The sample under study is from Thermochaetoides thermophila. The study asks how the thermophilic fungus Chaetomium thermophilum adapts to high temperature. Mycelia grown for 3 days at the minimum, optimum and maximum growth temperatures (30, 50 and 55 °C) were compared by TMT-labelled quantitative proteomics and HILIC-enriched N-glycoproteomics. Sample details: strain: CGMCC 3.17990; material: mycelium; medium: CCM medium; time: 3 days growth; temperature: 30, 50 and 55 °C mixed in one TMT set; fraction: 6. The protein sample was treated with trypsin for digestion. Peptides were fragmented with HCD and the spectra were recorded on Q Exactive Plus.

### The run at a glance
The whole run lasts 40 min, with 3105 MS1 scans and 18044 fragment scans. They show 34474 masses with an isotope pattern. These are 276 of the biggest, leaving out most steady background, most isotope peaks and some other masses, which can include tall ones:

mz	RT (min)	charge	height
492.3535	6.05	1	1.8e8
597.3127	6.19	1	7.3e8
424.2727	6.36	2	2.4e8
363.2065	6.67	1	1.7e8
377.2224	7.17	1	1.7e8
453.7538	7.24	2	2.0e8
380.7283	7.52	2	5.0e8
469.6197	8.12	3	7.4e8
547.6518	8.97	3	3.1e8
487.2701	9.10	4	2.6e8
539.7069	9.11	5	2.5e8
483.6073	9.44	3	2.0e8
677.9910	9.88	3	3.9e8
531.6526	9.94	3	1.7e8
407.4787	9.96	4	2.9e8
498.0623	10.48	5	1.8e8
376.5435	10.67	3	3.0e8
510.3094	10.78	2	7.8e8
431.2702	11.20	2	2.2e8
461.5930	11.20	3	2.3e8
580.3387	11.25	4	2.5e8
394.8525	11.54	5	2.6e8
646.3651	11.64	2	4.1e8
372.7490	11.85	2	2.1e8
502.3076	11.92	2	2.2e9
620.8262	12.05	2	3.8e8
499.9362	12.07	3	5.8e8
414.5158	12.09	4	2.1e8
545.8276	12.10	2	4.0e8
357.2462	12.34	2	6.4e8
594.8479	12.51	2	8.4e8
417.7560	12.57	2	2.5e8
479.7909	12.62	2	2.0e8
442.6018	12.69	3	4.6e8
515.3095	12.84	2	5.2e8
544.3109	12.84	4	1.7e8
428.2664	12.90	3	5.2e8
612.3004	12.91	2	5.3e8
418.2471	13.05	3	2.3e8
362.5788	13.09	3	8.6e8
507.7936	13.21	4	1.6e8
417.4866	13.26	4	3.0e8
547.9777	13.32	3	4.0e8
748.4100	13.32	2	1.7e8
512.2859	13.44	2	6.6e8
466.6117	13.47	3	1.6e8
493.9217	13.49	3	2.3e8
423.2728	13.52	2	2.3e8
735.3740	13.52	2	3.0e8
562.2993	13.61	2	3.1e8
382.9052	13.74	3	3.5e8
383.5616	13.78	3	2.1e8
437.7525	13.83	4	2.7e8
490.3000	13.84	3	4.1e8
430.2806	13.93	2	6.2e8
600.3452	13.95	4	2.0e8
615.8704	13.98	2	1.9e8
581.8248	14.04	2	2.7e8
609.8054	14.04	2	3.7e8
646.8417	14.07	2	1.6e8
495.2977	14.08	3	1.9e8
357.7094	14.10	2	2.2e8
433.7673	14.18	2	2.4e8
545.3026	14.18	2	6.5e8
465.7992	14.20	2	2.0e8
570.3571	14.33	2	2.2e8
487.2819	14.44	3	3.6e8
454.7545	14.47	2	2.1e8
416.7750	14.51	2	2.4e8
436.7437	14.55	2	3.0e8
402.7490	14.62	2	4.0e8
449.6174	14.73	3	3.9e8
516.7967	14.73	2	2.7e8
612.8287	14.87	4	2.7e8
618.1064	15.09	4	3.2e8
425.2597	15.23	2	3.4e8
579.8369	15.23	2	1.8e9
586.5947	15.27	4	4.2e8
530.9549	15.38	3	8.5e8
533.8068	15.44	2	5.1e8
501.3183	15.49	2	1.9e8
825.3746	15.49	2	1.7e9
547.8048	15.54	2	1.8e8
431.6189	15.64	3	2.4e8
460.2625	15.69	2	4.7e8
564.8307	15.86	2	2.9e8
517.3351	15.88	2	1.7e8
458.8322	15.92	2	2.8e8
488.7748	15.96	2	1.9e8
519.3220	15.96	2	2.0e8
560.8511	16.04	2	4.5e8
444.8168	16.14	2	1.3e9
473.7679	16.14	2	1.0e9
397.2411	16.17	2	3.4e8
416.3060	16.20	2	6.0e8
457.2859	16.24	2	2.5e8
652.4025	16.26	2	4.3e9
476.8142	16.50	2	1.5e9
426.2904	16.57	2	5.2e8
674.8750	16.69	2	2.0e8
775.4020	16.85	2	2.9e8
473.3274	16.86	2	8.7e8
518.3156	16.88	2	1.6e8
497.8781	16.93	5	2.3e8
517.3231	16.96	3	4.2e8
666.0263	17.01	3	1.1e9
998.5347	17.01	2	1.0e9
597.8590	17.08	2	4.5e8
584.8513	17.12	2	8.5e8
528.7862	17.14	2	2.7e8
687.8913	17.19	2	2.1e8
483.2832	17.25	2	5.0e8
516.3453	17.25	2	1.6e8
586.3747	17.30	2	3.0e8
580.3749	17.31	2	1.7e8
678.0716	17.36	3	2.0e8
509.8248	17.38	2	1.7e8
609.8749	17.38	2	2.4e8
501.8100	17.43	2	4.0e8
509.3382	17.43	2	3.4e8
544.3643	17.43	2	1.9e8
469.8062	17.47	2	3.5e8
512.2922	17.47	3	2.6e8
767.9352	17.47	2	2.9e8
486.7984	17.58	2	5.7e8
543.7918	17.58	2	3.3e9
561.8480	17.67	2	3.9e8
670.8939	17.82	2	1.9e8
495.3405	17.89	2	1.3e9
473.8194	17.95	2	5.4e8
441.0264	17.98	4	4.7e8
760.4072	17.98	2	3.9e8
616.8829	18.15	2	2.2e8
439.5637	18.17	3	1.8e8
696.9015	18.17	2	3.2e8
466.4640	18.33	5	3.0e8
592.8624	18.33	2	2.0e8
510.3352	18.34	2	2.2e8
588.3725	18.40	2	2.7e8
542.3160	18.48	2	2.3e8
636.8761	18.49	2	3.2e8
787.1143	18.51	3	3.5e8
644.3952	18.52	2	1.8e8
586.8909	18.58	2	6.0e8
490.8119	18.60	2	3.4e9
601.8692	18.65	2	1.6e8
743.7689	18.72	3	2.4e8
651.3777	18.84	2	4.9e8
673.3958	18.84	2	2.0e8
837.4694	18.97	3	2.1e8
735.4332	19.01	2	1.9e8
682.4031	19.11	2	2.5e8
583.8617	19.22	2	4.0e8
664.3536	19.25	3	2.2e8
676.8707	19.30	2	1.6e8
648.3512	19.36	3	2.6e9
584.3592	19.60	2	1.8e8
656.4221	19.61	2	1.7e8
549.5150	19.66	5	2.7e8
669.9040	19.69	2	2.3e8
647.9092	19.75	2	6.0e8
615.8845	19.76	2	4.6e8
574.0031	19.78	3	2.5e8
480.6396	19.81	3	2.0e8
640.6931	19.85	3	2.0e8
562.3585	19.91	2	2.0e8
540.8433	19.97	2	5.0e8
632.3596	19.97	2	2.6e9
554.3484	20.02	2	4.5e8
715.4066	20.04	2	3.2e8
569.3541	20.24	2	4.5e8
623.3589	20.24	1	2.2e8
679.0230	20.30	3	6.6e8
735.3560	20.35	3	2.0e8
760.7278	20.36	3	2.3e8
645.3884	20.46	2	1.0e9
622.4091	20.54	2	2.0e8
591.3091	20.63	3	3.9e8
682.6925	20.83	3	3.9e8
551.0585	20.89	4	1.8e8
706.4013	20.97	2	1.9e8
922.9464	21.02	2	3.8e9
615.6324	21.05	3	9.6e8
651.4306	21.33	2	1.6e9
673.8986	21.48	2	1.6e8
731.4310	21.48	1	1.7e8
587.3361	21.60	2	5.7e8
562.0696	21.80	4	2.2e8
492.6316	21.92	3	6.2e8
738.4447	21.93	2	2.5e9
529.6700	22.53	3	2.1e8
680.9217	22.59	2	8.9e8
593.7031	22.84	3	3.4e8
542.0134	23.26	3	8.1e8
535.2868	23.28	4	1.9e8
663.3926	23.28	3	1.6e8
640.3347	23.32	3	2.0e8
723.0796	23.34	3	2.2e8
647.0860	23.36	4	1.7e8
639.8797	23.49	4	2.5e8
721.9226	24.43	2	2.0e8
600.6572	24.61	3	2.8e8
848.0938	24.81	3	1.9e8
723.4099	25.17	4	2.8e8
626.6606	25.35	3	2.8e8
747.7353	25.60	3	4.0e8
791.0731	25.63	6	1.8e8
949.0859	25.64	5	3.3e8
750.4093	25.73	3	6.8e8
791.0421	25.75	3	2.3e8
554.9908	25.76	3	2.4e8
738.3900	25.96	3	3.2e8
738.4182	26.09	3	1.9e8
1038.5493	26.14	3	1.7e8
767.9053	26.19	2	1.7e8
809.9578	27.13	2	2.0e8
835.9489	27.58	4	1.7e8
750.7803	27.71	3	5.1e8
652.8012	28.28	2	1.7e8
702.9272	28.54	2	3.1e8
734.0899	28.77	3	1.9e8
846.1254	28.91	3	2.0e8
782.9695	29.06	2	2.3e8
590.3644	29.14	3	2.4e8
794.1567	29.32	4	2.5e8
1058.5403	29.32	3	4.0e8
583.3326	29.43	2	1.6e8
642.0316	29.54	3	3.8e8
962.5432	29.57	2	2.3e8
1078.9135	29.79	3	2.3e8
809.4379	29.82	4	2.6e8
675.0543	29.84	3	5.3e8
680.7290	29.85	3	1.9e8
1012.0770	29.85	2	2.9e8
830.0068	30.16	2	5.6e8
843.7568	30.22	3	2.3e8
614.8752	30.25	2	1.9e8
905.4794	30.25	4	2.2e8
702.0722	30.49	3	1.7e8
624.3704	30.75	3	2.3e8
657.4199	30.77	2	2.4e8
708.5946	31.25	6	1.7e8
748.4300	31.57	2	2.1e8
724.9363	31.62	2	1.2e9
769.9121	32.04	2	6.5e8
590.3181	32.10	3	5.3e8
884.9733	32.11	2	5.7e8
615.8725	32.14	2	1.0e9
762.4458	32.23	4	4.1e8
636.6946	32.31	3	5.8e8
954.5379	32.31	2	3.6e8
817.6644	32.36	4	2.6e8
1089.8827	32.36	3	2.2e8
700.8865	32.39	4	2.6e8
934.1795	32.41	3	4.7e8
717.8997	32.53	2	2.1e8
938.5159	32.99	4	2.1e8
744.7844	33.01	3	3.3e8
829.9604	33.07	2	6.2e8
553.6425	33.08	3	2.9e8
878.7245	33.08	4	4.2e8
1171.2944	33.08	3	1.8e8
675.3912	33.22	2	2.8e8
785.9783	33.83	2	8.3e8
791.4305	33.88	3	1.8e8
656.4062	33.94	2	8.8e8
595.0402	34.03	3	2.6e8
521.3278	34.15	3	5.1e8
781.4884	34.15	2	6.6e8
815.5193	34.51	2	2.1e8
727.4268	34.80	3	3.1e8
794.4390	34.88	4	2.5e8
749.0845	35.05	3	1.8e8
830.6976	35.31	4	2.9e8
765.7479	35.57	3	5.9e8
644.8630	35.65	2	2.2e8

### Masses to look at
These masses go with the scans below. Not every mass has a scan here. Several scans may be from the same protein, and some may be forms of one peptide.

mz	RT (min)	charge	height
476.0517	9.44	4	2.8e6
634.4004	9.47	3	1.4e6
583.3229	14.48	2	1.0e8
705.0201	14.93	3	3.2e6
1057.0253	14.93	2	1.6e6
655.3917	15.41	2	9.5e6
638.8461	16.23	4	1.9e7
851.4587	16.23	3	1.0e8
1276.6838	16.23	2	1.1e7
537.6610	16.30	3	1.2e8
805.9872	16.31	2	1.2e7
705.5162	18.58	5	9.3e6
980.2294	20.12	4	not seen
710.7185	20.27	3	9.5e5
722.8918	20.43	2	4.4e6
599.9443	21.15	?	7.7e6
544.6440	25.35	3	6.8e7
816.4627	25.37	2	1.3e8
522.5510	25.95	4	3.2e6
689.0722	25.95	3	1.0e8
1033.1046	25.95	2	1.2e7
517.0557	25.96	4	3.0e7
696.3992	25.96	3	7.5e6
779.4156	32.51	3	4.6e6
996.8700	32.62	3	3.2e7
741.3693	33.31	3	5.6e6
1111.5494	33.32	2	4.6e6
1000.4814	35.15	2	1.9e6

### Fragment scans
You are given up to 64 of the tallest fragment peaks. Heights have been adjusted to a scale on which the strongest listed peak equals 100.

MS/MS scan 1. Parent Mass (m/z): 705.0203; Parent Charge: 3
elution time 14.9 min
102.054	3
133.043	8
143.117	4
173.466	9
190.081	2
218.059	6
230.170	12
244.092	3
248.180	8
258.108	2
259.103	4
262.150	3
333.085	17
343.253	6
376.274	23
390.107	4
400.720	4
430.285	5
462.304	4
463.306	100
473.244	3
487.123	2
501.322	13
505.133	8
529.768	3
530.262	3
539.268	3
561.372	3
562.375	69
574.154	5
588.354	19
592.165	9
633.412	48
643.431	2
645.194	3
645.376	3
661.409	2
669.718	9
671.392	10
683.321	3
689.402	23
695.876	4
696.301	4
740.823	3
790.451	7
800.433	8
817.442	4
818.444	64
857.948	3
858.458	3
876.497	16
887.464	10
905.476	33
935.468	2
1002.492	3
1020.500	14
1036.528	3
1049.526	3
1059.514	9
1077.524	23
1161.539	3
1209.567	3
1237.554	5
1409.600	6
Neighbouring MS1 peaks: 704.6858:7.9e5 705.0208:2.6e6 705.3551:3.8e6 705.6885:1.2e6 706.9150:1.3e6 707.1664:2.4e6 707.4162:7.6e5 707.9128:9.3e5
Shortlist:
* (tmt)-LSASTESN(deam)GC(cam)GDAAVSK(tmt) (firm, 99%)
Source protein: THUMP domain-containing protein (CTHT_0048500, G0SB11, Chaetomium thermophilum)
Annotation: 102.054 immonium E; 133.043 immonium C(cam); 218.059 internal-GC(cam); 230.170 whole tag; 244.092 internal-GDA; 258.108 internal-DAA; 333.085 internal-N(deam)GC(cam); 343.253 b(1); 376.274 y(1); 390.107 internal-N(deam)GC(cam)G; 430.285 b(2); 463.306 y(2); 501.322 b(3); 562.375 y(3); 588.354 b(4); 633.412 y(4); 661.409 a(5); 671.392 b(5)-H2O; 689.402 b(5); 790.451 a(6); 800.433 b(6)-H2O; 818.444 b(6); 876.497 y(7); 887.464 b(7)-H2O; 905.476 b(7); 1002.492 b(8)-H2O; 1020.500 b(8); 1036.528 y(8); 1049.526 a(9); 1059.514 b(9)-H2O; 1077.524 b(9); 1237.554 b(10); 1409.600 b(12)

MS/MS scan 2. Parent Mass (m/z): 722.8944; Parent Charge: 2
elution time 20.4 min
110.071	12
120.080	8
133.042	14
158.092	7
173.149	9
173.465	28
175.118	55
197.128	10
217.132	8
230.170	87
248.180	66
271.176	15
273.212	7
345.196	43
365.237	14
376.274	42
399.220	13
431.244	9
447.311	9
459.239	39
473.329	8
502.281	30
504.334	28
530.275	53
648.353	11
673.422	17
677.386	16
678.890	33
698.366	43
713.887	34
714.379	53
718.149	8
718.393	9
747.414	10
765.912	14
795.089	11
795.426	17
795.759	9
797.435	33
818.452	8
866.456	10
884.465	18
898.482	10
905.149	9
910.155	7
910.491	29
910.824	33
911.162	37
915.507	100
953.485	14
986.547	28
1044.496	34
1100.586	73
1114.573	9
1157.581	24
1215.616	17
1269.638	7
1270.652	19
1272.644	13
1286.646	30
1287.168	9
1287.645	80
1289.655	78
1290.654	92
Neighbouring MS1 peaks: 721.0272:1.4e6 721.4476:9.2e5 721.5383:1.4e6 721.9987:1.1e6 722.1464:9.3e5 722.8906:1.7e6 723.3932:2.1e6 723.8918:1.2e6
Shortlist:
* (tmt)-DNAPAVSC(cam)ILR (firm, 99%)
Source protein: Uncharacterized protein (CTHT_0010220, G0S0J3, Chaetomium thermophilum)
Annotation: 133.042 immonium C(cam); 158.092 y(1)-NH3; 175.118 y(1); 230.170 whole tag; 271.176 y(2)-NH3; 345.196 b(1); 431.244 a(2); 459.239 b(2); 502.281 a(3); 530.275 b(3); 648.353 y(5); 698.366 b(5); 713.887 p-H2O++; 714.379 p-NH3++; 747.414 y(6); 797.435 b(6); 818.452 y(7); 866.456 b(7)-H2O; 884.465 b(7); 898.482 y(8)-NH3; 915.507 y(8); 986.547 y(9); 1044.496 b(8); 1100.586 y(10); 1157.581 b(9); 1270.652 b(10)

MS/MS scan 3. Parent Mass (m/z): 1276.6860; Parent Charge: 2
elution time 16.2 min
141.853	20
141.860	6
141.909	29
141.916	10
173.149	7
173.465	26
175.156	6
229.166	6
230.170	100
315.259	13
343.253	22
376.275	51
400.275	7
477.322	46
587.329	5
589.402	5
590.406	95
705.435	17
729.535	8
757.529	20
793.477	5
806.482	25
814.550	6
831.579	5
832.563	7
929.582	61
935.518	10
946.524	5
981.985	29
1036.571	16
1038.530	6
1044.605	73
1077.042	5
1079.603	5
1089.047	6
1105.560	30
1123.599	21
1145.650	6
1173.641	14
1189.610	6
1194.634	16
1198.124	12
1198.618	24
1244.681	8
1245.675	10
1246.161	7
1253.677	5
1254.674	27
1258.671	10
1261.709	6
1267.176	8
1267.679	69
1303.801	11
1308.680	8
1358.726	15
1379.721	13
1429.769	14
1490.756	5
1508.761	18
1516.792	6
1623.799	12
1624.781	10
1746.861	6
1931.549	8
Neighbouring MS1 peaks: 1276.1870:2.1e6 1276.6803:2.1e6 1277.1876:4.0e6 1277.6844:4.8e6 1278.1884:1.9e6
Shortlist:
* (tmt)-IGK(tmt)GDDEANASTETDLTK(tmt) (firm, 99%)
Source protein: Large ribosomal subunit protein uL3 (CTHT_0004490, G0RXW1, Chaetomium thermophilum)
Annotation: 230.170 whole tag; 315.259 a(1); 343.253 b(1); 376.275 y(1); 400.275 b(2); 477.322 y(2); 587.329 internal-GK(tmt)GD; 590.406 y(3); 705.435 y(4); 729.535 a(3); 757.529 b(3); 806.482 y(5); 814.550 b(4); 929.582 b(5); 935.518 y(6); 981.985 b(15)++; 1036.571 y(7); 1038.530 b(16)++; 1044.605 b(6); 1077.042 y(16)++; 1089.047 b(17)++; 1105.560 y(17)++; 1123.599 y(8); 1145.650 a(7); 1173.641 b(7); 1194.634 y(9); 1244.681 b(8); 1245.675 b(8) iso1; 1267.679 p-H2O++; 1308.680 y(10); 1358.726 b(9); 1379.721 y(11); 1429.769 b(10); 1490.756 y(12)-H2O; 1508.761 y(12); 1516.792 b(11); 1623.799 y(13); 1746.861 b(13)

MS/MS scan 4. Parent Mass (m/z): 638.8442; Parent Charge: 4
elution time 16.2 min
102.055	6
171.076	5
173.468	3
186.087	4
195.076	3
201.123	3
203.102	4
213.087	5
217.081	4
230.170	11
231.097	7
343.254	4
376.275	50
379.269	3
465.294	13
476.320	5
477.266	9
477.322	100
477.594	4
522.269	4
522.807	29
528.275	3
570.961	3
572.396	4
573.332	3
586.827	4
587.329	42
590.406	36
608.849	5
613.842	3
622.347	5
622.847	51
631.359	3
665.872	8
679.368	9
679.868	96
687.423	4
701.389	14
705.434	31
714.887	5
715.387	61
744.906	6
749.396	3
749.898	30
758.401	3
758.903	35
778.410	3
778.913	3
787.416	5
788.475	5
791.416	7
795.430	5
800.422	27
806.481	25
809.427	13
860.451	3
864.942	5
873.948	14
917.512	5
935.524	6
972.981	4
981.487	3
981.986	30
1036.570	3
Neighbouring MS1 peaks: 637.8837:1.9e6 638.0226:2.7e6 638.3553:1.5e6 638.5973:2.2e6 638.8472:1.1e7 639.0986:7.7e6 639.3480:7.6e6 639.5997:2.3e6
Same neutral mass as scan 3, in a different charge state and at about the same time. The peaks in common include scan 3's b(15)++, y(1), y(2), y(3), y(4), y(5), y(6) and y(7).
Shortlist:
* (tmt)-IGK(tmt)GDDEANASTETDLTK(tmt) (firm, 99%)
Source protein: Large ribosomal subunit protein uL3 (CTHT_0004490, G0RXW1, Chaetomium thermophilum)
Annotation: 102.055 immonium E; 186.087 internal-AN; 203.102 internal-TE-CO; 213.087 internal-TE-H2O; 217.081 internal-TD; 230.170 whole tag; 231.097 internal-TE; 343.254 b(1); 376.275 y(1); 379.269 b(3)++; 465.294 b(5)++; 477.322 y(2); 522.807 b(6)++; 572.396 y(3)-H2O; 587.329 b(7)++; 590.406 y(3); 613.842 b(8)-H2O++; 622.847 b(8)++; 679.868 b(9)++; 687.423 y(4)-H2O; 705.434 y(4); 715.387 b(10)++; 749.898 b(11)-H2O++; 758.903 b(11)++; 788.475 y(5)-H2O; 800.422 b(12)-H2O++; 806.481 y(5); 809.427 b(12)++; 864.942 b(13)-H2O++; 873.948 b(13)++; 917.512 y(6)-H2O; 935.524 y(6); 972.981 b(15)-H2O++; 981.986 b(15)++; 1036.570 y(7)

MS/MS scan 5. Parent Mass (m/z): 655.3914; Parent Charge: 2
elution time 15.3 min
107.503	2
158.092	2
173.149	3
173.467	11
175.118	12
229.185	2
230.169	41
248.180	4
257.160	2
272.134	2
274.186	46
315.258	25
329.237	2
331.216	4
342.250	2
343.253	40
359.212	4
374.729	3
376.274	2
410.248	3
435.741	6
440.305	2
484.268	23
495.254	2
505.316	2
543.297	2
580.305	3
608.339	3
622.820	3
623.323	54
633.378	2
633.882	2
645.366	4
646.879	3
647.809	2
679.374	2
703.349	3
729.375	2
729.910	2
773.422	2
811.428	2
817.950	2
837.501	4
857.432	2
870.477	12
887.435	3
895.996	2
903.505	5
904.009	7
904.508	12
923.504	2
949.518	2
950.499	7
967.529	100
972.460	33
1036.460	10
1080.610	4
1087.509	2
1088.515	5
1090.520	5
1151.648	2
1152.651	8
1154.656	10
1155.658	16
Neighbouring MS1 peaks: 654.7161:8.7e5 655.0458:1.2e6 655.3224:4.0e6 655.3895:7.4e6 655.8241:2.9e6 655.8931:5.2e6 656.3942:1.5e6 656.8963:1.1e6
Shortlist:
* (tmt)-LPPQTAIANR (firm, 99%)
Source protein: NAD(+) diphosphatase (CTHT_0023570, G0S500, Chaetomium thermophilum)
Annotation: 158.092 y(1)-NH3; 175.118 y(1); 230.169 whole tag; 272.134 y(2)-NH3; 315.258 a(1); 343.253 b(1); 435.741 y(8)++; 440.305 b(2); 484.268 y(9)++; 495.254 internal-PPQTA; 608.339 internal-PPQTAI; 645.366 y(6); 646.879 p-NH3++; 773.422 y(7); 837.501 b(6); 870.477 y(8); 949.518 y(9)-H2O; 950.499 y(9)-NH3; 967.529 y(9)

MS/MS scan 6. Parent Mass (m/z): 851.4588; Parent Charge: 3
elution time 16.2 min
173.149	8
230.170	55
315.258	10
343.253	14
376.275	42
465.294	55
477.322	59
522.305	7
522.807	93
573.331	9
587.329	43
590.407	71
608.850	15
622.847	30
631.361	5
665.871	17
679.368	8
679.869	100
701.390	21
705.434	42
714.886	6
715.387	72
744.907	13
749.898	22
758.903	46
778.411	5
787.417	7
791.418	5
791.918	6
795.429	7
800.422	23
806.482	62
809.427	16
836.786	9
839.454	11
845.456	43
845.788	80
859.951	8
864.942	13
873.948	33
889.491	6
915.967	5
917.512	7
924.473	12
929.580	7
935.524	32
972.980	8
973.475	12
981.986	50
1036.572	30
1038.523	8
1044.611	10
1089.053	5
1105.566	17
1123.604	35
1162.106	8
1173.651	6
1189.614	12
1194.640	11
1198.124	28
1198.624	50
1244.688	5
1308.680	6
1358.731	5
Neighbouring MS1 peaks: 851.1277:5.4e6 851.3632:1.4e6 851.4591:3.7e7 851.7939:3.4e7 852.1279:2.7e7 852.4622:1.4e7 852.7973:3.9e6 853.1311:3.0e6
The same neutral mass as scan 3, at another charge and at about the same time. Recurring here: that scan's y(4), y(5), y(6), y(7), y(8), y(9), y(10) and y(17)++.
Shortlist:
* (tmt)-IGK(tmt)GDDEANASTETDLTK(tmt) (firm, 99%)
Source protein: Large ribosomal subunit protein uL3 (CTHT_0004490, G0RXW1, Chaetomium thermophilum)
Annotation: 230.170 whole tag; 315.258 a(1); 343.253 b(1); 376.275 y(1); 465.294 b(5)++; 477.322 y(2); 522.807 b(6)++; 587.329 b(7)++; 590.407 y(3); 622.847 b(8)++; 679.869 b(9)++; 705.434 y(4); 715.387 b(10)++; 749.898 b(11)-H2O++; 758.903 b(11)++; 800.422 b(12)-H2O++; 806.482 y(5); 809.427 b(12)++; 845.456 p-H2O+++; 845.788 p-NH3+++; 864.942 b(13)-H2O++; 873.948 b(13)++; 915.967 b(14)-NH3++; 917.512 y(6)-H2O; 924.473 b(14)++; 929.580 b(5); 935.524 y(6); 972.980 b(15)-H2O++; 973.475 b(15)-NH3++; 981.986 b(15)++; 1036.572 y(7); 1038.523 b(16)++; 1044.611 b(6); 1089.053 b(17)++; 1105.566 y(17)++; 1123.604 y(8); 1173.651 b(7); 1194.640 y(9); 1244.688 b(8); 1308.680 y(10); 1358.731 b(9)

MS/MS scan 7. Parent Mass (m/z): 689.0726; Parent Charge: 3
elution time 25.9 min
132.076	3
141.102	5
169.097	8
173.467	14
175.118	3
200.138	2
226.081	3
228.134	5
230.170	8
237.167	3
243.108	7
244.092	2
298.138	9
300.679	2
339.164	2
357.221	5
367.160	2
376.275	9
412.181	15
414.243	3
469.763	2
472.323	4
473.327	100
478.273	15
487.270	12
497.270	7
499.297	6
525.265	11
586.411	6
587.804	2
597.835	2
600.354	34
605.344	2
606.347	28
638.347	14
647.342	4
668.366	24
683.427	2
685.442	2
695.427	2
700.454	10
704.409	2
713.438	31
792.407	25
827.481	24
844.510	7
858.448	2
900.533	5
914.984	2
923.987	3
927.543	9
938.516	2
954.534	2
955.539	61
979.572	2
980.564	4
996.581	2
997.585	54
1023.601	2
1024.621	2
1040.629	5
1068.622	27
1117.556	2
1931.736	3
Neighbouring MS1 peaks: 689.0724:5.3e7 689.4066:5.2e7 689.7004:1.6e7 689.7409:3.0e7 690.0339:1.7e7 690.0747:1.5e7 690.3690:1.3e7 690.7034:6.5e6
Shortlist:
* (tmt)-QELLNQIPAENLPK(tmt) (firm, 99%)
Source protein: CRAL-TRIO domain-containing protein (CTHT_0016350, G0S286, Chaetomium thermophilum)
Annotation: 141.102 internal-PA-CO; 169.097 internal-PA; 200.138 internal-LN-CO; 226.081 internal-EN-H2O; 228.134 internal-LN; 230.170 whole tag; 237.167 y(2)++; 243.108 internal-NQ; 244.092 internal-EN; 298.138 internal-PAE; 376.275 y(1); 412.181 internal-PAEN; 473.327 y(2); 487.270 b(2); 499.297 y(7)++; 525.265 internal-PAENL; 586.411 y(3); 600.354 b(3); 683.427 y(4)-NH3; 685.442 a(4); 695.427 b(4)-H2O; 700.454 y(4); 713.438 b(4); 827.481 b(5); 900.533 y(6); 927.543 a(6); 938.516 b(6)-NH3; 955.539 b(6); 979.572 y(7)-H2O; 980.564 y(7)-NH3; 997.585 y(7); 1040.629 a(7); 1068.622 b(7)

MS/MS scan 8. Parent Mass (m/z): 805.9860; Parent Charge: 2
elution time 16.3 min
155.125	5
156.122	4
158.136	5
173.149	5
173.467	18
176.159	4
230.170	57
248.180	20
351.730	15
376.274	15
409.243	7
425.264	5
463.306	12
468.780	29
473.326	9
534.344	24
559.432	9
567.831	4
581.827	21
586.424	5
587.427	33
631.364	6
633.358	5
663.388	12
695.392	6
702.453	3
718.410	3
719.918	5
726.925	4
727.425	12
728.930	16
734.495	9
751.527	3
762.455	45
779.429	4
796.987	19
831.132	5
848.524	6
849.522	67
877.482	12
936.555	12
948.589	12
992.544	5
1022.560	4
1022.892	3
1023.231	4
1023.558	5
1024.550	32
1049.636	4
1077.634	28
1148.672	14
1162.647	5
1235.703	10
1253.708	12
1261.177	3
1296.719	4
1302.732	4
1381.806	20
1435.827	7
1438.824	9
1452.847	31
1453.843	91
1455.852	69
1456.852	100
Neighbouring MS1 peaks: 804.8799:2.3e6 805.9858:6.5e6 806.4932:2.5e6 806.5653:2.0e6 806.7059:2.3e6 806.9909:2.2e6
Shortlist:
* (tmt)-K(tmt)FDVEASK(tmt) (firm, 99%)
Source protein: CRAL-TRIO domain-containing protein (CTHT_0016350, G0S286, Chaetomium thermophilum)
Annotation: 230.170 whole tag; 376.274 y(1); 463.306 y(2); 534.344 y(3); 559.432 a(1); 587.427 b(1); 663.388 y(4); 734.495 b(2); 762.455 y(5); 796.987 p-H2O++; 849.522 b(3); 877.482 y(6); 948.589 b(4); 1024.550 y(7); 1049.636 a(5); 1077.634 b(5); 1148.672 b(6); 1235.703 b(7)

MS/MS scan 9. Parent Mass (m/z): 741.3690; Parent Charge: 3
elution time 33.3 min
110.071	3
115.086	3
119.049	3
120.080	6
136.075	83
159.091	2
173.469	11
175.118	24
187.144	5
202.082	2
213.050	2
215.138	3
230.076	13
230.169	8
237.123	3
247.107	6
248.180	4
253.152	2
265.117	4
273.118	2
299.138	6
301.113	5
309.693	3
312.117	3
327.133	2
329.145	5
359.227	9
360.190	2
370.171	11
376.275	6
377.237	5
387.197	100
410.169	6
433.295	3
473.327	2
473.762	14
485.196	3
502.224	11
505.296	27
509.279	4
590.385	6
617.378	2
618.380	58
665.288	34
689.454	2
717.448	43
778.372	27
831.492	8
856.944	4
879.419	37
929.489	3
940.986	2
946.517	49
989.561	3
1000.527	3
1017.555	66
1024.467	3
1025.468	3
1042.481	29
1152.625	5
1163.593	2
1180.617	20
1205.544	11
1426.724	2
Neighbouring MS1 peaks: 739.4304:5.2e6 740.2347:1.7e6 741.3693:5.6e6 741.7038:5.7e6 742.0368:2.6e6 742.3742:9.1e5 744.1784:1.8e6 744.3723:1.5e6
Shortlist:
* (tmt)-FQLVNDAYYTLYDPDR (firm, 99%)
Source protein: J domain-containing protein (CTHT_0059270, G0SD81, Chaetomium thermophilum)
Annotation: 120.080 immonium F; 136.075 immonium Y; 175.118 y(1); 187.144 internal-TL-CO; 202.082 internal-ND-CO; 215.138 internal-TL; 230.076 internal-ND; 230.169 whole tag; 237.123 internal-YT-CO; 247.107 internal-YT-H2O; 265.117 internal-YT; 273.118 y(2)-NH3; 299.138 internal-YY-CO; 301.113 internal-NDA; 327.133 internal-YY; 329.145 internal-VND; 370.171 y(3)-NH3; 377.237 b(1); 387.197 y(3); 485.196 y(4)-NH3; 502.224 y(4); 505.296 b(2); 590.385 a(3); 618.380 b(3); 665.288 y(5); 689.454 a(4); 717.448 b(4); 778.372 y(6); 831.492 b(5); 879.419 y(7); 929.489 b(6)-NH3; 946.517 b(6); 989.561 a(7); 1000.527 b(7)-NH3; 1017.555 b(7); 1024.467 y(8)-H2O; 1042.481 y(8); 1152.625 a(8); 1163.593 b(8)-NH3; 1180.617 b(8); 1205.544 y(9); 1426.724 b(10)-H2O

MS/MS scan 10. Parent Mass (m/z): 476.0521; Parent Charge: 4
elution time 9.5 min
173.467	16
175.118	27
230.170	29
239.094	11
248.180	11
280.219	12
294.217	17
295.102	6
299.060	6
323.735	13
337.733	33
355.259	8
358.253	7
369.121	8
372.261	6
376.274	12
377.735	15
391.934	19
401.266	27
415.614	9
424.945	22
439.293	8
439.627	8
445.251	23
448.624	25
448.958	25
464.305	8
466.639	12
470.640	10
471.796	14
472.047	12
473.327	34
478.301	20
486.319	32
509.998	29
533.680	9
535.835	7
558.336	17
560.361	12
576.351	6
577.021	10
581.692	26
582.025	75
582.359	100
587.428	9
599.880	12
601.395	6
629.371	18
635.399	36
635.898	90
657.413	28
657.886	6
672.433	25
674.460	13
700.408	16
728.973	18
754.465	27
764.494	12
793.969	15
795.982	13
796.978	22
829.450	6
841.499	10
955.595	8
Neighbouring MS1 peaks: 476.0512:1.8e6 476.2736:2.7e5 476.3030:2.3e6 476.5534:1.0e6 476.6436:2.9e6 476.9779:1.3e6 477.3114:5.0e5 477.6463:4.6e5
Shortlist:
* (tmt)-K(tmt)K(tmt)QEAALAAQR (firm, 99%)
Source protein: Protein Zds1 C-terminal domain-containing protein (CTHT_0043270, G0SAS0, Chaetomium thermophilum)
Annotation: 175.118 y(1); 230.170 whole tag; 294.217 b(1)++; 358.253 b(3)+++; 401.266 b(4)+++; 424.945 b(5)+++; 445.251 y(4); 448.624 b(6)+++; 448.958 b(6)+++ iso1; 471.796 p-NH3++++; 472.047 p-NH3++++ iso1; 486.319 b(7)+++; 509.998 b(8)+++; 533.680 b(9)+++; 558.336 y(5); 587.428 b(1); 601.395 b(4)++; 629.371 y(6); 657.886 y(10)++; 672.433 b(6)++; 700.408 y(7); 728.973 b(7)++; 764.494 b(8)++; 829.450 y(8)

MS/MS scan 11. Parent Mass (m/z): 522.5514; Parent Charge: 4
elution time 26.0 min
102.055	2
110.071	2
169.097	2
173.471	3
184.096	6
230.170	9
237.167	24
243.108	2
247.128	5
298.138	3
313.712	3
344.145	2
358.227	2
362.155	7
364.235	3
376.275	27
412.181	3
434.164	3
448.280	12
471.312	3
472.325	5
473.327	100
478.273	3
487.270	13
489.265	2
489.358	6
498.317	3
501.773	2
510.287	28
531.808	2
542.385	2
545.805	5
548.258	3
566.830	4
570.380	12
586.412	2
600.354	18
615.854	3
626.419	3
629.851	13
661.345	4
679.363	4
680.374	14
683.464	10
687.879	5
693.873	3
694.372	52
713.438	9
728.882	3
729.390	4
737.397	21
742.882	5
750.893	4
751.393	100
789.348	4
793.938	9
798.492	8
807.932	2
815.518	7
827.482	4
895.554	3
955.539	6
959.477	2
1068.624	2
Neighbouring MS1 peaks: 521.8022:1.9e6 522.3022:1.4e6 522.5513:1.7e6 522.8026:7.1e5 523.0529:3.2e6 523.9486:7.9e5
Relative to scan 7, the neutral mass is about 21.98 Da heavier. The peaks in common include that scan's b(4), b(5), b(6), b(7), y(1), y(2), y(2)++ and y(3). Moved by the same mass, divided by the ion's charge: that scan's y(7)++ to 510.287.
Shortlist:
* (tmt)-QELLNQIPAENLPK(tmt) with a sodium ion in place of a proton (+21.982 Da) (unlocalised) (good, 90%)
Source protein: CRAL-TRIO domain-containing protein (CTHT_0016350, G0S286, Chaetomium thermophilum)
Annotation: 102.055 immonium E; 230.170 whole tag; 237.167 y(2)++; 358.227 b(1); 376.275 y(1); 434.164 internal-PAE(na)N; 473.327 y(2); 487.270 b(2); 501.773 y(7)-NH3++; 510.287 y(7)++; 566.830 y(8)++; 586.412 y(3); 600.354 b(3); 679.363 y(10)-NH3++; 687.879 y(10)++; 713.438 b(4); 827.482 b(5); 955.539 b(6); 1068.624 b(7)

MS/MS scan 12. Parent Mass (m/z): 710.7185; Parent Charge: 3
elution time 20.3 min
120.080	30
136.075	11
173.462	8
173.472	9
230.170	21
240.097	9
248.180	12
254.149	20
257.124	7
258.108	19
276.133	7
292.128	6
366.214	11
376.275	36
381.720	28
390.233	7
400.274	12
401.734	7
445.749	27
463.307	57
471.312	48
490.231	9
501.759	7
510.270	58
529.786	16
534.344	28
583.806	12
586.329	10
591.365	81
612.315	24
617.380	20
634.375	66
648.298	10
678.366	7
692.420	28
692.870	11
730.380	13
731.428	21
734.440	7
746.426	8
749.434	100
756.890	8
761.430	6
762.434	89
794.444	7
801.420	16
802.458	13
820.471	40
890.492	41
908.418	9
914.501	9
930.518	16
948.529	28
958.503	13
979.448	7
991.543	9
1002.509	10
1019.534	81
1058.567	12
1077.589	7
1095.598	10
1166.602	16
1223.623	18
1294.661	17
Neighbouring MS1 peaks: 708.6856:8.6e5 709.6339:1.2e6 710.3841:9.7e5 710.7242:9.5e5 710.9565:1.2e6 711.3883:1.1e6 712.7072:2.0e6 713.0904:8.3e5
Shortlist:
* (tmt)-LDRDSIEIPDEPSGK(tmt) with an M+1 precursor (tentative, 45%)
* another sequence or form (tentative, 55%)
Source protein: Protein Zds1 C-terminal domain-containing protein (CTHT_0043270, G0SAS0, Chaetomium thermophilum), if the peptide is right
Annotation: 230.170 whole tag; 376.275 y(1); 529.786 b(7)++; 586.329 b(8)++; 617.380 y(4); 746.426 y(5); 756.890 b(11)++; 958.503 y(7); 1058.567 b(7)

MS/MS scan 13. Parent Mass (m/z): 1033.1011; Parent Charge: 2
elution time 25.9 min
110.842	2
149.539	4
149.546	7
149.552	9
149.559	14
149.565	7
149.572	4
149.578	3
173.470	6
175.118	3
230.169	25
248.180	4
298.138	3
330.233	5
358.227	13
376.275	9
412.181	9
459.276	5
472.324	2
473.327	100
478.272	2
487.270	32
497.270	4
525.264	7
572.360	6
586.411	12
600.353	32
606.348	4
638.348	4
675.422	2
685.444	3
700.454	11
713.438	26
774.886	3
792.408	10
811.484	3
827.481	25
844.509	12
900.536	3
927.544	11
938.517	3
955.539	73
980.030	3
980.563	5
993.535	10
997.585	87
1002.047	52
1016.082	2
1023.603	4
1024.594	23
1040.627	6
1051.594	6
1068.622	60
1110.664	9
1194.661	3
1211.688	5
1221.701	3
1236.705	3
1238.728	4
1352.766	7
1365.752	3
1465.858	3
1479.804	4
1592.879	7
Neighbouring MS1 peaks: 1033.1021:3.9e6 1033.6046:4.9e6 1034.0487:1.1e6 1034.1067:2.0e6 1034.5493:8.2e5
The same neutral mass as scan 7, at another charge and at about the same time. Shared peaks include that scan's b(6), b(7), y(1), y(2), y(3), y(4), y(6) and y(7).
Shortlist:
* (tmt)-QELLNQIPAENLPK(tmt) (firm, 99%)
Source protein: CRAL-TRIO domain-containing protein (CTHT_0016350, G0S286, Chaetomium thermophilum)
Annotation: 230.169 whole tag; 298.138 internal-PAE; 330.233 a(1); 358.227 b(1); 376.275 y(1); 412.181 internal-PAEN; 459.276 a(2); 473.327 y(2); 487.270 b(2); 525.264 internal-PAENL; 572.360 a(3); 586.411 y(3); 600.353 b(3); 685.444 a(4); 700.454 y(4); 713.438 b(4); 811.484 y(5)-H2O; 827.481 b(5); 900.536 y(6); 927.544 a(6); 938.517 b(6)-NH3; 955.539 b(6); 980.563 y(7)-NH3; 997.585 y(7); 1024.594 p-NH3++; 1040.627 a(7); 1051.594 b(7)-NH3; 1068.622 b(7); 1110.664 y(8); 1221.701 y(9)-NH3; 1236.705 b(9); 1238.728 y(9); 1352.766 y(10); 1365.752 b(10); 1465.858 y(11); 1479.804 b(11); 1592.879 b(12)

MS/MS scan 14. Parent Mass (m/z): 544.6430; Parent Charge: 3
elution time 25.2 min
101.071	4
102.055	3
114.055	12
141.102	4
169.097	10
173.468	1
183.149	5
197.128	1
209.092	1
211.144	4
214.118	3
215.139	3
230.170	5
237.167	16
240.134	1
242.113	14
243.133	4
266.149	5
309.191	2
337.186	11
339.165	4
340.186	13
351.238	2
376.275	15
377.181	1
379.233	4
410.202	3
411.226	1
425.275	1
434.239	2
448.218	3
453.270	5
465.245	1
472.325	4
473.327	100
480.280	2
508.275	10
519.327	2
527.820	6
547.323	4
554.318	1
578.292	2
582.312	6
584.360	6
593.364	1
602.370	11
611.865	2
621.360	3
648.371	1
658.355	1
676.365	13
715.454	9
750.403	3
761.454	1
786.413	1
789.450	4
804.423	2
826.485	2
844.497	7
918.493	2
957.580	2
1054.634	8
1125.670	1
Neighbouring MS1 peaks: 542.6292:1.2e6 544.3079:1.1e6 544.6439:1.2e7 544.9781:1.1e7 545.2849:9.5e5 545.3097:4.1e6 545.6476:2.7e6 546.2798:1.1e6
Shortlist:
* (ac)-AQPAPAPLELEPK(tmt) (firm, 99%)
Source protein: CRAL-TRIO domain-containing protein (CTHT_0016350, G0S286, Chaetomium thermophilum)
Annotation: 101.071 immonium Q; 102.055 immonium E; 114.055 b(1); 141.102 internal-PA-CO; 169.097 internal-PA; 183.149 internal-PL-CO; 211.144 internal-PL; 214.118 a(2); 215.139 internal-LE-CO; 230.170 whole tag; 237.167 y(2)++; 240.134 internal-APA; 242.113 b(2); 243.133 internal-LE; 266.149 internal-PAP; 337.186 internal-PAPA; 339.165 b(3); 340.186 internal-PLE; 376.275 y(1); 379.233 internal-PAPL; 410.202 b(4); 411.226 internal-APLE; 434.239 internal-PAPAP; 453.270 internal-PLEL; 473.327 y(2); 508.275 internal-PAPLE; 527.820 y(7)++; 547.323 internal-PAPAPL; 578.292 b(6); 582.312 internal-PLELE; 584.360 y(3)-H2O; 602.370 y(3); 611.865 y(9)++; 621.360 internal-PAPLEL; 715.454 y(4); 826.485 y(5)-H2O; 844.497 y(5); 957.580 y(6); 1054.634 y(7); 1125.670 y(8)

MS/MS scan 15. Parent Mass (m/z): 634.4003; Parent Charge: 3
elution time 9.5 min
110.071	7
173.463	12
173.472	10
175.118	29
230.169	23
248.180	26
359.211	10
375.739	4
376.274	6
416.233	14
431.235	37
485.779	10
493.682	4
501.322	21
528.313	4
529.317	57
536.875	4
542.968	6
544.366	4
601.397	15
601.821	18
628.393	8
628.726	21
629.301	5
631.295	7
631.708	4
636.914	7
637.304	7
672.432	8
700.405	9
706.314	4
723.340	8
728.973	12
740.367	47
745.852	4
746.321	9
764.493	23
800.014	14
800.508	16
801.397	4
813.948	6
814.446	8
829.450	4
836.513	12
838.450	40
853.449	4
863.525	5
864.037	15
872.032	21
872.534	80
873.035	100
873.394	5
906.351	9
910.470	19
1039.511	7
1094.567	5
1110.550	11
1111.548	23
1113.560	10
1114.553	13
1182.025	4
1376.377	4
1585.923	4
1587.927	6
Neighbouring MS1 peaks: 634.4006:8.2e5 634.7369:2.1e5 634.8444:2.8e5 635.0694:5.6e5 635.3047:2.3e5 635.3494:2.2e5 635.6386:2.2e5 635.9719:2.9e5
Same neutral mass as scan 10, in a different charge state and at about the same time. Recurring here: that scan's b(4)++, b(6)++, b(7)++, b(8)++, y(1), y(7) and y(8).
Shortlist:
* (tmt)-K(tmt)K(tmt)QEAALAAQR (firm, 99%)
Source protein: Protein Zds1 C-terminal domain-containing protein (CTHT_0043270, G0SAS0, Chaetomium thermophilum)
Annotation: 175.118 y(1); 230.169 whole tag; 536.875 b(3)++; 601.397 b(4)++; 628.393 p-H2O+++; 628.726 p-NH3+++; 636.914 b(5)++; 672.432 b(6)++; 700.405 y(7); 728.973 b(7)++; 764.493 b(8)++; 800.014 b(9)++; 829.450 y(8); 864.037 b(10)++
Probable co-eluting peptide: (tmt)-EGIPPDQQR, 2+, precursor 634.84. Ions: 416.233 b(2); 431.235 y(3); 529.317 b(3); 740.367 y(6); 838.450 b(6); 853.449 y(7); 910.470 y(8); 1094.567 b(8)

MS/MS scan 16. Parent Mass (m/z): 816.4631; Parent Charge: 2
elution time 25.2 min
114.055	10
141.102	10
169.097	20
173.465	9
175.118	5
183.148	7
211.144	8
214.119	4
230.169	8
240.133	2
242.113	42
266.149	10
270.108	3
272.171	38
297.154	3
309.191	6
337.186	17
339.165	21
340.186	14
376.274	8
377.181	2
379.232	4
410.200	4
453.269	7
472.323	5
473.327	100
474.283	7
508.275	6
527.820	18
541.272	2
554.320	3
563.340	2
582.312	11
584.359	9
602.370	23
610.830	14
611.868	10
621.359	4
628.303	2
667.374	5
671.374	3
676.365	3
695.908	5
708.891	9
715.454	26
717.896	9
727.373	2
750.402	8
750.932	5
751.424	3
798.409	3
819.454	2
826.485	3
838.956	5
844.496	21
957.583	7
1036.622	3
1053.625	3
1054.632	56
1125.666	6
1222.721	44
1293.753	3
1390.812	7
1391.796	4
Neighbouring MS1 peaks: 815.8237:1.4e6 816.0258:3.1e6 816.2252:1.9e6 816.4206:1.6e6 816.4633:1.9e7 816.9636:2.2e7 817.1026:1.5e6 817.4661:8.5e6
Same neutral mass as scan 14, in a different charge state and at about the same time. Shared peaks include scan 14's y(3), y(4), y(5), y(6), y(7), y(7)++, y(8) and y(9)++.
Shortlist:
* (ac)-AQPAPAPLELEPK(tmt) (firm, 99%)
Source protein: CRAL-TRIO domain-containing protein (CTHT_0016350, G0S286, Chaetomium thermophilum)
Annotation: 114.055 b(1); 141.102 internal-PA-CO; 169.097 internal-PA; 183.148 internal-PL-CO; 211.144 internal-PL; 214.119 a(2); 230.169 whole tag; 240.133 internal-APA; 242.113 b(2); 266.149 internal-PAP; 297.154 internal-QPA; 337.186 internal-PAPA; 339.165 b(3); 340.186 internal-PLE; 376.274 y(1); 379.232 internal-PAPL; 410.200 b(4); 453.269 internal-PLEL; 473.327 y(2); 508.275 internal-PAPLE; 527.820 y(7)++; 563.340 y(8)++; 582.312 internal-PLELE; 584.359 y(3)-H2O; 602.370 y(3); 611.868 y(9)++; 621.359 internal-PAPLEL; 695.908 y(11)++; 715.454 y(4); 750.932 y(12)-H2O++; 751.424 y(12)-NH3++; 826.485 y(5)-H2O; 844.496 y(5); 957.583 y(6); 1036.622 y(7)-H2O; 1054.632 y(7); 1125.666 y(8); 1222.721 y(9); 1293.753 y(10); 1390.812 y(11)

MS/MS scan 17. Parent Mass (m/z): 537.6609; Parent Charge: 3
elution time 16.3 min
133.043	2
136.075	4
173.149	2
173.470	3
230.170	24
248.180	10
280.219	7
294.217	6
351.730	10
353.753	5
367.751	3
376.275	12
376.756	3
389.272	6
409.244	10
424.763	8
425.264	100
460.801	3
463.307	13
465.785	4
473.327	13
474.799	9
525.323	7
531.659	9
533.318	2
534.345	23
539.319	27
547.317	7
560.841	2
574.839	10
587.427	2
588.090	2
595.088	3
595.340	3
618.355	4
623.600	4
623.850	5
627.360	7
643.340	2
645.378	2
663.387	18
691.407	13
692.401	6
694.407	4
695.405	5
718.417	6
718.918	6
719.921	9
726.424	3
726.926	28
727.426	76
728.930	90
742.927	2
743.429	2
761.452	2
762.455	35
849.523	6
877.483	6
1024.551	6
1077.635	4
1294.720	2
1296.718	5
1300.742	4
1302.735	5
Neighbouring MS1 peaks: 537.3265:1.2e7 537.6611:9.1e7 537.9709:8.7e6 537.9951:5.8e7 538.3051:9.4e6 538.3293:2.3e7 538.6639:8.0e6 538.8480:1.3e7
The same neutral mass as scan 8, in a different charge state and at about the same time. Shared peaks include scan 8's b(5), y(1), y(2), y(3), y(4), y(5), y(6) and y(7).
Shortlist:
* (tmt)-K(tmt)FDVEASK(tmt) (firm, 99%)
Source protein: CRAL-TRIO domain-containing protein (CTHT_0016350, G0S286, Chaetomium thermophilum)
Annotation: 230.170 whole tag; 294.217 b(1)++; 367.751 b(2)++; 376.275 y(1); 425.264 b(3)++; 463.307 y(2); 474.799 b(4)++; 531.659 p-H2O+++; 534.345 y(3); 539.319 b(5)++; 574.839 b(6)++; 587.427 b(1); 618.355 b(7)++; 645.378 y(4)-H2O; 663.387 y(4); 762.455 y(5); 849.523 b(3); 877.483 y(6); 1024.551 y(7); 1077.635 b(5)

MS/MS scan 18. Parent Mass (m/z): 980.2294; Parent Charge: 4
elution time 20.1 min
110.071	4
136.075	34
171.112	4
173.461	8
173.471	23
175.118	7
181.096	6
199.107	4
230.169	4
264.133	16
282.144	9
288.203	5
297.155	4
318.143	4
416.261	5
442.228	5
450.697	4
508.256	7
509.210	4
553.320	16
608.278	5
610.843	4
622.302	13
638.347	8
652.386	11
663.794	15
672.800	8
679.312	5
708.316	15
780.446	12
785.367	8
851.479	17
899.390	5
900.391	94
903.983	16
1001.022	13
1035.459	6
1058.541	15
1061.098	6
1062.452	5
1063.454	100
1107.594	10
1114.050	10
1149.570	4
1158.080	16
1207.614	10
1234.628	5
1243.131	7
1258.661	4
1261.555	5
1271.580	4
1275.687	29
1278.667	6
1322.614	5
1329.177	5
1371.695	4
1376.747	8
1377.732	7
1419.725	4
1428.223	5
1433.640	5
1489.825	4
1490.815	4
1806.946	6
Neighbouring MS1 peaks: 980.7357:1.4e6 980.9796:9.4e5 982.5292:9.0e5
Shortlist:
* (tmt)-YDNYDYPTTAAVAQN(deam)GHPGYLTPAQQAQVHQLR (firm, 98%)
Source protein: CRAL-TRIO domain-containing protein (CTHT_0016350, G0S286, Chaetomium thermophilum)
Annotation: 110.071 immonium H; 136.075 immonium Y; 171.112 internal-AV; 175.118 y(1); 181.096 internal-PT-H2O; 199.107 internal-PT; 230.169 whole tag; 288.203 y(2); 297.155 internal-PAQ; 318.143 internal-PGY; 416.261 y(3); 442.228 internal-PTTAA; 508.256 b(2); 553.320 y(4); 622.302 b(3); 638.347 y(11)++; 652.386 y(5); 780.446 y(6); 785.367 b(4); 851.479 y(7); 900.391 b(5); 903.983 y(16)++; 1001.022 y(18)++; 1035.459 a(6); 1058.541 y(19)++; 1063.454 b(6); 1107.594 y(9); 1114.050 y(20)-NH3++; 1149.570 y(21)-NH3++; 1158.080 y(21)++; 1207.614 y(22)++; 1234.628 y(23)-NH3++; 1243.131 y(23)++; 1258.661 y(11)-NH3; 1261.555 b(8); 1271.580 b(21)++; 1275.687 y(11); 1329.177 y(25)++; 1376.747 y(12); 1419.725 y(27)-NH3++; 1428.223 y(27)++; 1433.640 b(10); 1489.825 y(13); 1806.946 y(16)

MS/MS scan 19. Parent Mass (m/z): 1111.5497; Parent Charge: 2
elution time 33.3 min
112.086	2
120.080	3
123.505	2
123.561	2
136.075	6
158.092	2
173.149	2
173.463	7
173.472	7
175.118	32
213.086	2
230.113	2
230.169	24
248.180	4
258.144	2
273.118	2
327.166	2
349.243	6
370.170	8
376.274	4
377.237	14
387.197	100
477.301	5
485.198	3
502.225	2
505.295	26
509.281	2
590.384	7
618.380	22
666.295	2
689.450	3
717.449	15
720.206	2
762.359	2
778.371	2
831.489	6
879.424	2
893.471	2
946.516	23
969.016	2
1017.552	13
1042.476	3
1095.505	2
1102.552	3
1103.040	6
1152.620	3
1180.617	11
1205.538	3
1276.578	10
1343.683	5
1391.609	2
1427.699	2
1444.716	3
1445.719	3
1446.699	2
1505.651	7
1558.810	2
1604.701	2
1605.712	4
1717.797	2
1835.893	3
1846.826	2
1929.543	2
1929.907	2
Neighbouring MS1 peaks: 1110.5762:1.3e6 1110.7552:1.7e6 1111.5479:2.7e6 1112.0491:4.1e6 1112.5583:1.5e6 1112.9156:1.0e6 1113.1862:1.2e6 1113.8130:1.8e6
The same neutral mass as scan 9, at another charge and at about the same time. Recurring here: that scan's b(8), y(1), y(3), y(4), y(6), y(7), y(8) and y(9).
Shortlist:
* (tmt)-FQLVNDAYYTLYDPDR (firm, 99%)
Source protein: J domain-containing protein (CTHT_0059270, G0SD81, Chaetomium thermophilum)
Annotation: 112.086 immonium R-NH3; 120.080 immonium F; 136.075 immonium Y; 158.092 y(1)-NH3; 175.118 y(1); 213.086 internal-DP; 230.169 whole tag; 273.118 y(2)-NH3; 349.243 a(1); 370.170 y(3)-NH3; 377.237 b(1); 387.197 y(3); 477.301 a(2); 485.198 y(4)-NH3; 502.225 y(4); 505.295 b(2); 590.384 a(3); 618.380 b(3); 689.450 a(4); 717.449 b(4); 778.371 y(6); 831.489 b(5); 879.424 y(7); 946.516 b(6); 1017.552 b(7); 1042.476 y(8); 1102.552 p-H2O++; 1103.040 p-NH3++; 1152.620 a(8); 1180.617 b(8); 1205.538 y(9); 1276.578 y(10); 1343.683 b(9); 1391.609 y(11); 1427.699 b(10)-NH3; 1444.716 b(10); 1445.719 b(10) iso1; 1505.651 y(12); 1604.701 y(13); 1605.712 y(13) iso1; 1717.797 y(14); 1835.893 b(13)

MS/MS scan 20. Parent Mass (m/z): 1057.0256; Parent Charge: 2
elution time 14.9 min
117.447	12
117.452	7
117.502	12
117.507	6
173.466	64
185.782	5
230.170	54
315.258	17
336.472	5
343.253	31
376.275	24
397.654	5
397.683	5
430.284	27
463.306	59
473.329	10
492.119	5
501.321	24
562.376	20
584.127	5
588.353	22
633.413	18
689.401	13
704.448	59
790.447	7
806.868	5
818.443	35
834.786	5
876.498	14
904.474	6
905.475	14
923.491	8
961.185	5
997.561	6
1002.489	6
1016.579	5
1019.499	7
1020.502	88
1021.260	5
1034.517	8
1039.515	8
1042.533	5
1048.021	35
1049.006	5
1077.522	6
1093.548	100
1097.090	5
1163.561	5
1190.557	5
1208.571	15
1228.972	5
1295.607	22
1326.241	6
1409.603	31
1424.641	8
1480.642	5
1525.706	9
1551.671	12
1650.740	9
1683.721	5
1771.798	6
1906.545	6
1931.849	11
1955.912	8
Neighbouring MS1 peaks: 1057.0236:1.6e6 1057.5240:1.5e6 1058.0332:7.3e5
The same neutral mass as scan 1, at another charge and at about the same time. The peaks in common include scan 1's b(8), b(9), b(12), y(1), y(2), y(3), y(4) and y(7).
Shortlist:
* (tmt)-LSASTESN(deam)GC(cam)GDAAVSK(tmt) (firm, 99%)
Source protein: THUMP domain-containing protein (CTHT_0048500, G0SB11, Chaetomium thermophilum)
Annotation: 230.170 whole tag; 315.258 a(1); 343.253 b(1); 376.275 y(1); 430.284 b(2); 463.306 y(2); 473.329 a(3); 501.321 b(3); 562.376 y(3); 588.353 b(4); 633.413 y(4); 689.401 b(5); 704.448 y(5); 790.447 a(6); 806.868 y(14)++; 818.443 b(6); 876.498 y(7); 905.475 b(7); 1002.489 b(8)-H2O; 1019.499 y(8)-NH3; 1020.502 b(8); 1048.021 p-H2O++; 1077.522 b(9); 1093.548 y(9); 1190.557 y(10)-H2O; 1208.571 y(10); 1295.607 y(11); 1409.603 b(12); 1424.641 y(12); 1480.642 b(13); 1525.706 y(13); 1551.671 b(14); 1650.740 b(15)

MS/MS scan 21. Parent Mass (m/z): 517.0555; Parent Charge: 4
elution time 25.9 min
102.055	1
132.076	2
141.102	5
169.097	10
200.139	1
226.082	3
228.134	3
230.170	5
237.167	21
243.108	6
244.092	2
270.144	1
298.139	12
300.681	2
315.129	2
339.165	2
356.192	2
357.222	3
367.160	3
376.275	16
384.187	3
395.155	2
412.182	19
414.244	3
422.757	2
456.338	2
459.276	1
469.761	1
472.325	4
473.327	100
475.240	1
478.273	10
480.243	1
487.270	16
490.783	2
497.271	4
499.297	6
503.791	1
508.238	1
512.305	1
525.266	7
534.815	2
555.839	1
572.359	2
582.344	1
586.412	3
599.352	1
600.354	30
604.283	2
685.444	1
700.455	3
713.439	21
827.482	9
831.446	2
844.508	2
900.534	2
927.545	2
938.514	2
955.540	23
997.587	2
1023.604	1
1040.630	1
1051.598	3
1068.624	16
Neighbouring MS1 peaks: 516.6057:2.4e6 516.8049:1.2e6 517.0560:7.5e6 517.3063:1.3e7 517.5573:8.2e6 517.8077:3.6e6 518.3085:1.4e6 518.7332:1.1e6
The same neutral mass as scan 7, in a different charge state and at about the same time. Recurring here: that scan's y(1), y(2), y(2)++, y(3), y(4), y(6), y(7) and y(7)++.
Shortlist:
* (tmt)-QELLNQIPAENLPK(tmt) (firm, 99%)
Source protein: CRAL-TRIO domain-containing protein (CTHT_0016350, G0S286, Chaetomium thermophilum)
Annotation: 102.055 immonium E; 141.102 internal-PA-CO; 169.097 internal-PA; 200.139 internal-LN-CO; 226.082 internal-EN-H2O; 228.134 internal-LN; 230.170 whole tag; 237.167 y(2)++; 243.108 internal-NQ; 244.092 internal-EN; 298.139 internal-PAE; 315.129 internal-AEN; 356.192 internal-LNQ; 376.275 y(1); 412.182 internal-PAEN; 459.276 a(2); 473.327 y(2); 487.270 b(2); 490.783 y(7)-NH3++; 499.297 y(7)++; 525.266 internal-PAENL; 555.839 y(8)++; 572.359 a(3); 582.344 b(3)-H2O; 586.412 y(3); 600.354 b(3); 685.444 a(4); 700.455 y(4); 713.439 b(4); 827.482 b(5); 900.534 y(6); 927.545 a(6); 938.514 b(6)-NH3; 955.540 b(6); 997.587 y(7); 1040.630 a(7); 1051.598 b(7)-NH3; 1068.624 b(7)

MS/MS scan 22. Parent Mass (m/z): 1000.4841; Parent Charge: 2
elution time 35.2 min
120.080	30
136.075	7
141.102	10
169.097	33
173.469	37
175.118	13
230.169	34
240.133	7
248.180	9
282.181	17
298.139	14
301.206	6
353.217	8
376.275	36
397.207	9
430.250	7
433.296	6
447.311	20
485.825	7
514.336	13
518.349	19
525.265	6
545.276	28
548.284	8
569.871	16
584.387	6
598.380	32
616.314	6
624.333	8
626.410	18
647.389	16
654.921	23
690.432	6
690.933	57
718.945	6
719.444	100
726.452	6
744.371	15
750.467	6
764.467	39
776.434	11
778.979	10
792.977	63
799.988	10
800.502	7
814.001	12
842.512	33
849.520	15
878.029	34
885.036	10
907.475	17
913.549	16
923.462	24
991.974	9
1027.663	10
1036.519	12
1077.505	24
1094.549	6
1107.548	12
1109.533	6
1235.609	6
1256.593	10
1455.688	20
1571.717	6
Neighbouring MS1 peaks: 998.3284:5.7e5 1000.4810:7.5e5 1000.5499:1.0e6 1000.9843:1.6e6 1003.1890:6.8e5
Shortlist:
* (tmt)-AEDAQFADVFEEMLR (firm, 99%)
Source protein: J domain-containing protein (CTHT_0059270, G0SD81, Chaetomium thermophilum)
Annotation: 120.080 immonium F; 175.118 y(1); 230.169 whole tag; 301.206 b(1); 430.250 b(2); 545.276 b(3); 548.284 y(4); 616.314 b(4); 744.371 b(5); 923.462 y(7); 991.974 p-NH3++; 1077.505 b(8); 1109.533 y(9); 1256.593 y(10); 1455.688 y(12)

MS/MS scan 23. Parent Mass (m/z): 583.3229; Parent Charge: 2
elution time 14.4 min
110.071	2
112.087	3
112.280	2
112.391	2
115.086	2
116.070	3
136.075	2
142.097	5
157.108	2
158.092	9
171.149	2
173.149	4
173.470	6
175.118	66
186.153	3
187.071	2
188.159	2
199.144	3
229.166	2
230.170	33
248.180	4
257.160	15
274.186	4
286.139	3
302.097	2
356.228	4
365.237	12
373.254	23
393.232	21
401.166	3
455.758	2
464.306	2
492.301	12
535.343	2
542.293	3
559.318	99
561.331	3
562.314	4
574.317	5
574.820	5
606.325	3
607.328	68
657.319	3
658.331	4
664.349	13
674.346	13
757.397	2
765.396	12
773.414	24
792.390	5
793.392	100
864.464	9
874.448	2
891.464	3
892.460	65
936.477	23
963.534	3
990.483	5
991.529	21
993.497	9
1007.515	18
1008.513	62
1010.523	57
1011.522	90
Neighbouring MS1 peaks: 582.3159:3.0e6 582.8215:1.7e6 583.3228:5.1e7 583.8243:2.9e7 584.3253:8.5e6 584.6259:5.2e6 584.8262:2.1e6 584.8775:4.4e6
Shortlist:
* (tmt)-YVDGEVVR (firm, 99%)
Source protein: Uncharacterized protein (CTHT_0057380, G0SCI7, Chaetomium thermophilum)
Annotation: 112.087 immonium R-NH3; 136.075 immonium Y; 157.108 y(1)-H2O; 158.092 y(1)-NH3; 171.149 internal-VV-CO; 175.118 y(1); 187.071 internal-GE; 199.144 internal-VV; 230.170 whole tag; 257.160 y(2)-NH3; 274.186 y(2); 286.139 internal-GEV; 302.097 internal-DGE; 356.228 y(3)-NH3; 365.237 a(1); 373.254 y(3); 393.232 b(1); 401.166 internal-VDGE; 464.306 a(2); 492.301 b(2); 542.293 y(5)-NH3; 559.318 y(5); 574.317 p-H2O++; 574.820 p-H2O++ iso1; 607.328 b(3); 657.319 y(6)-NH3; 664.349 b(4); 674.346 y(6); 765.396 a(5); 773.414 y(7); 793.392 b(5); 864.464 a(6); 874.448 b(6)-H2O; 892.460 b(6); 963.534 a(7); 991.529 b(7)

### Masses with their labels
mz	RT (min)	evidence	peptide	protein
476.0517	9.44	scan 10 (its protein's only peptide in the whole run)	(tmt)-K(tmt)K(tmt)QEAALAAQR	Protein Zds1 C-terminal domain-containing protein (G0SAS0) (rests on one peptide)
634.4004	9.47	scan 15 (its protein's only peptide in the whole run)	(tmt)-K(tmt)K(tmt)QEAALAAQR	Protein Zds1 C-terminal domain-containing protein (G0SAS0) (rests on one peptide)
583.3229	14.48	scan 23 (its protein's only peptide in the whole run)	(tmt)-YVDGEVVR	Uncharacterized protein (G0SCI7) (rests on one peptide)
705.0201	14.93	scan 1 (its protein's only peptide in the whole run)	(tmt)-LSASTESN(deam)GC(cam)GDAAVSK(tmt)	THUMP domain-containing protein (G0SB11) (rests on one peptide)
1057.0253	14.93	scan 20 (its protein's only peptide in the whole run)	(tmt)-LSASTESN(deam)GC(cam)GDAAVSK(tmt)	THUMP domain-containing protein (G0SB11) (rests on one peptide)
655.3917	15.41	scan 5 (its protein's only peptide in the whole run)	(tmt)-LPPQTAIANR	NAD(+) diphosphatase (G0S500) (rests on one peptide)
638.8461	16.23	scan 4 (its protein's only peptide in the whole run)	(tmt)-IGK(tmt)GDDEANASTETDLTK(tmt)	Large ribosomal subunit protein uL3 (G0RXW1) (rests on one peptide)
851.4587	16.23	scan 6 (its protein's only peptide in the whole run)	(tmt)-IGK(tmt)GDDEANASTETDLTK(tmt)	Large ribosomal subunit protein uL3 (G0RXW1) (rests on one peptide)
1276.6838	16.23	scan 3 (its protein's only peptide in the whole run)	(tmt)-IGK(tmt)GDDEANASTETDLTK(tmt)	Large ribosomal subunit protein uL3 (G0RXW1) (rests on one peptide)
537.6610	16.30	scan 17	(tmt)-K(tmt)FDVEASK(tmt)	CRAL-TRIO domain-containing protein (G0S286)
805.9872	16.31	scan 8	(tmt)-K(tmt)FDVEASK(tmt)	CRAL-TRIO domain-containing protein (G0S286)
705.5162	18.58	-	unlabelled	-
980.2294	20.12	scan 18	(tmt)-YDNYDYPTTAAVAQN(deam)GHPGYLTPAQQAQVHQLR	CRAL-TRIO domain-containing protein (G0S286)
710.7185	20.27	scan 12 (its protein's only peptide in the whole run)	(tmt)-LDRDSIEIPDEPSGK(tmt) with an M+1 precursor (only a guess)	Protein Zds1 C-terminal domain-containing protein (G0SAS0), if the peptide is right (rests on one peptide)
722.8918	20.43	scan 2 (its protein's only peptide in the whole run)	(tmt)-DNAPAVSC(cam)ILR	Uncharacterized protein (G0S0J3) (rests on one peptide)
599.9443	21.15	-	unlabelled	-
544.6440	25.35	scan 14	(ac)-AQPAPAPLELEPK(tmt)	CRAL-TRIO domain-containing protein (G0S286)
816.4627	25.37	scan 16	(ac)-AQPAPAPLELEPK(tmt)	CRAL-TRIO domain-containing protein (G0S286)
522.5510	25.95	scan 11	(tmt)-QELLNQIPAENLPK(tmt), carrying a sodium ion in place of a proton (+21.982 Da) at an undetermined site	CRAL-TRIO domain-containing protein (G0S286)
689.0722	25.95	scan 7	(tmt)-QELLNQIPAENLPK(tmt)	CRAL-TRIO domain-containing protein (G0S286)
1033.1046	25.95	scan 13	(tmt)-QELLNQIPAENLPK(tmt)	CRAL-TRIO domain-containing protein (G0S286)
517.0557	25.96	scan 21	(tmt)-QELLNQIPAENLPK(tmt)	CRAL-TRIO domain-containing protein (G0S286)
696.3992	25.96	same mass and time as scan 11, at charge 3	(tmt)-QELLNQIPAENLPK(tmt) and a sodium ion in place of a proton (+21.982 Da), position not fixed by the fragments	CRAL-TRIO domain-containing protein (G0S286)
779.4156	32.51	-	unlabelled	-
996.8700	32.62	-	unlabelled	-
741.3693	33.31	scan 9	(tmt)-FQLVNDAYYTLYDPDR	J domain-containing protein (G0SD81)
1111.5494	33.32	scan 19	(tmt)-FQLVNDAYYTLYDPDR	J domain-containing protein (G0SD81)
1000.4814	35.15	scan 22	(tmt)-AEDAQFADVFEEMLR	J domain-containing protein (G0SD81)

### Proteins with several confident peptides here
- Scans 7, 8, 11, 13, 14, 16, 17, 18 and 21: 4 peptides of CRAL-TRIO domain-containing protein (CTHT_0016350, G0S286, Chaetomium thermophilum). These scans cover residues 2-47, 72-79 and 255-268 of its 341 residues.
- Scans 9, 19 and 22: 2 peptides of J domain-containing protein (CTHT_0059270, G0SD81, Chaetomium thermophilum). These scans cover residues 56-71 and 149-163 of its 258 residues.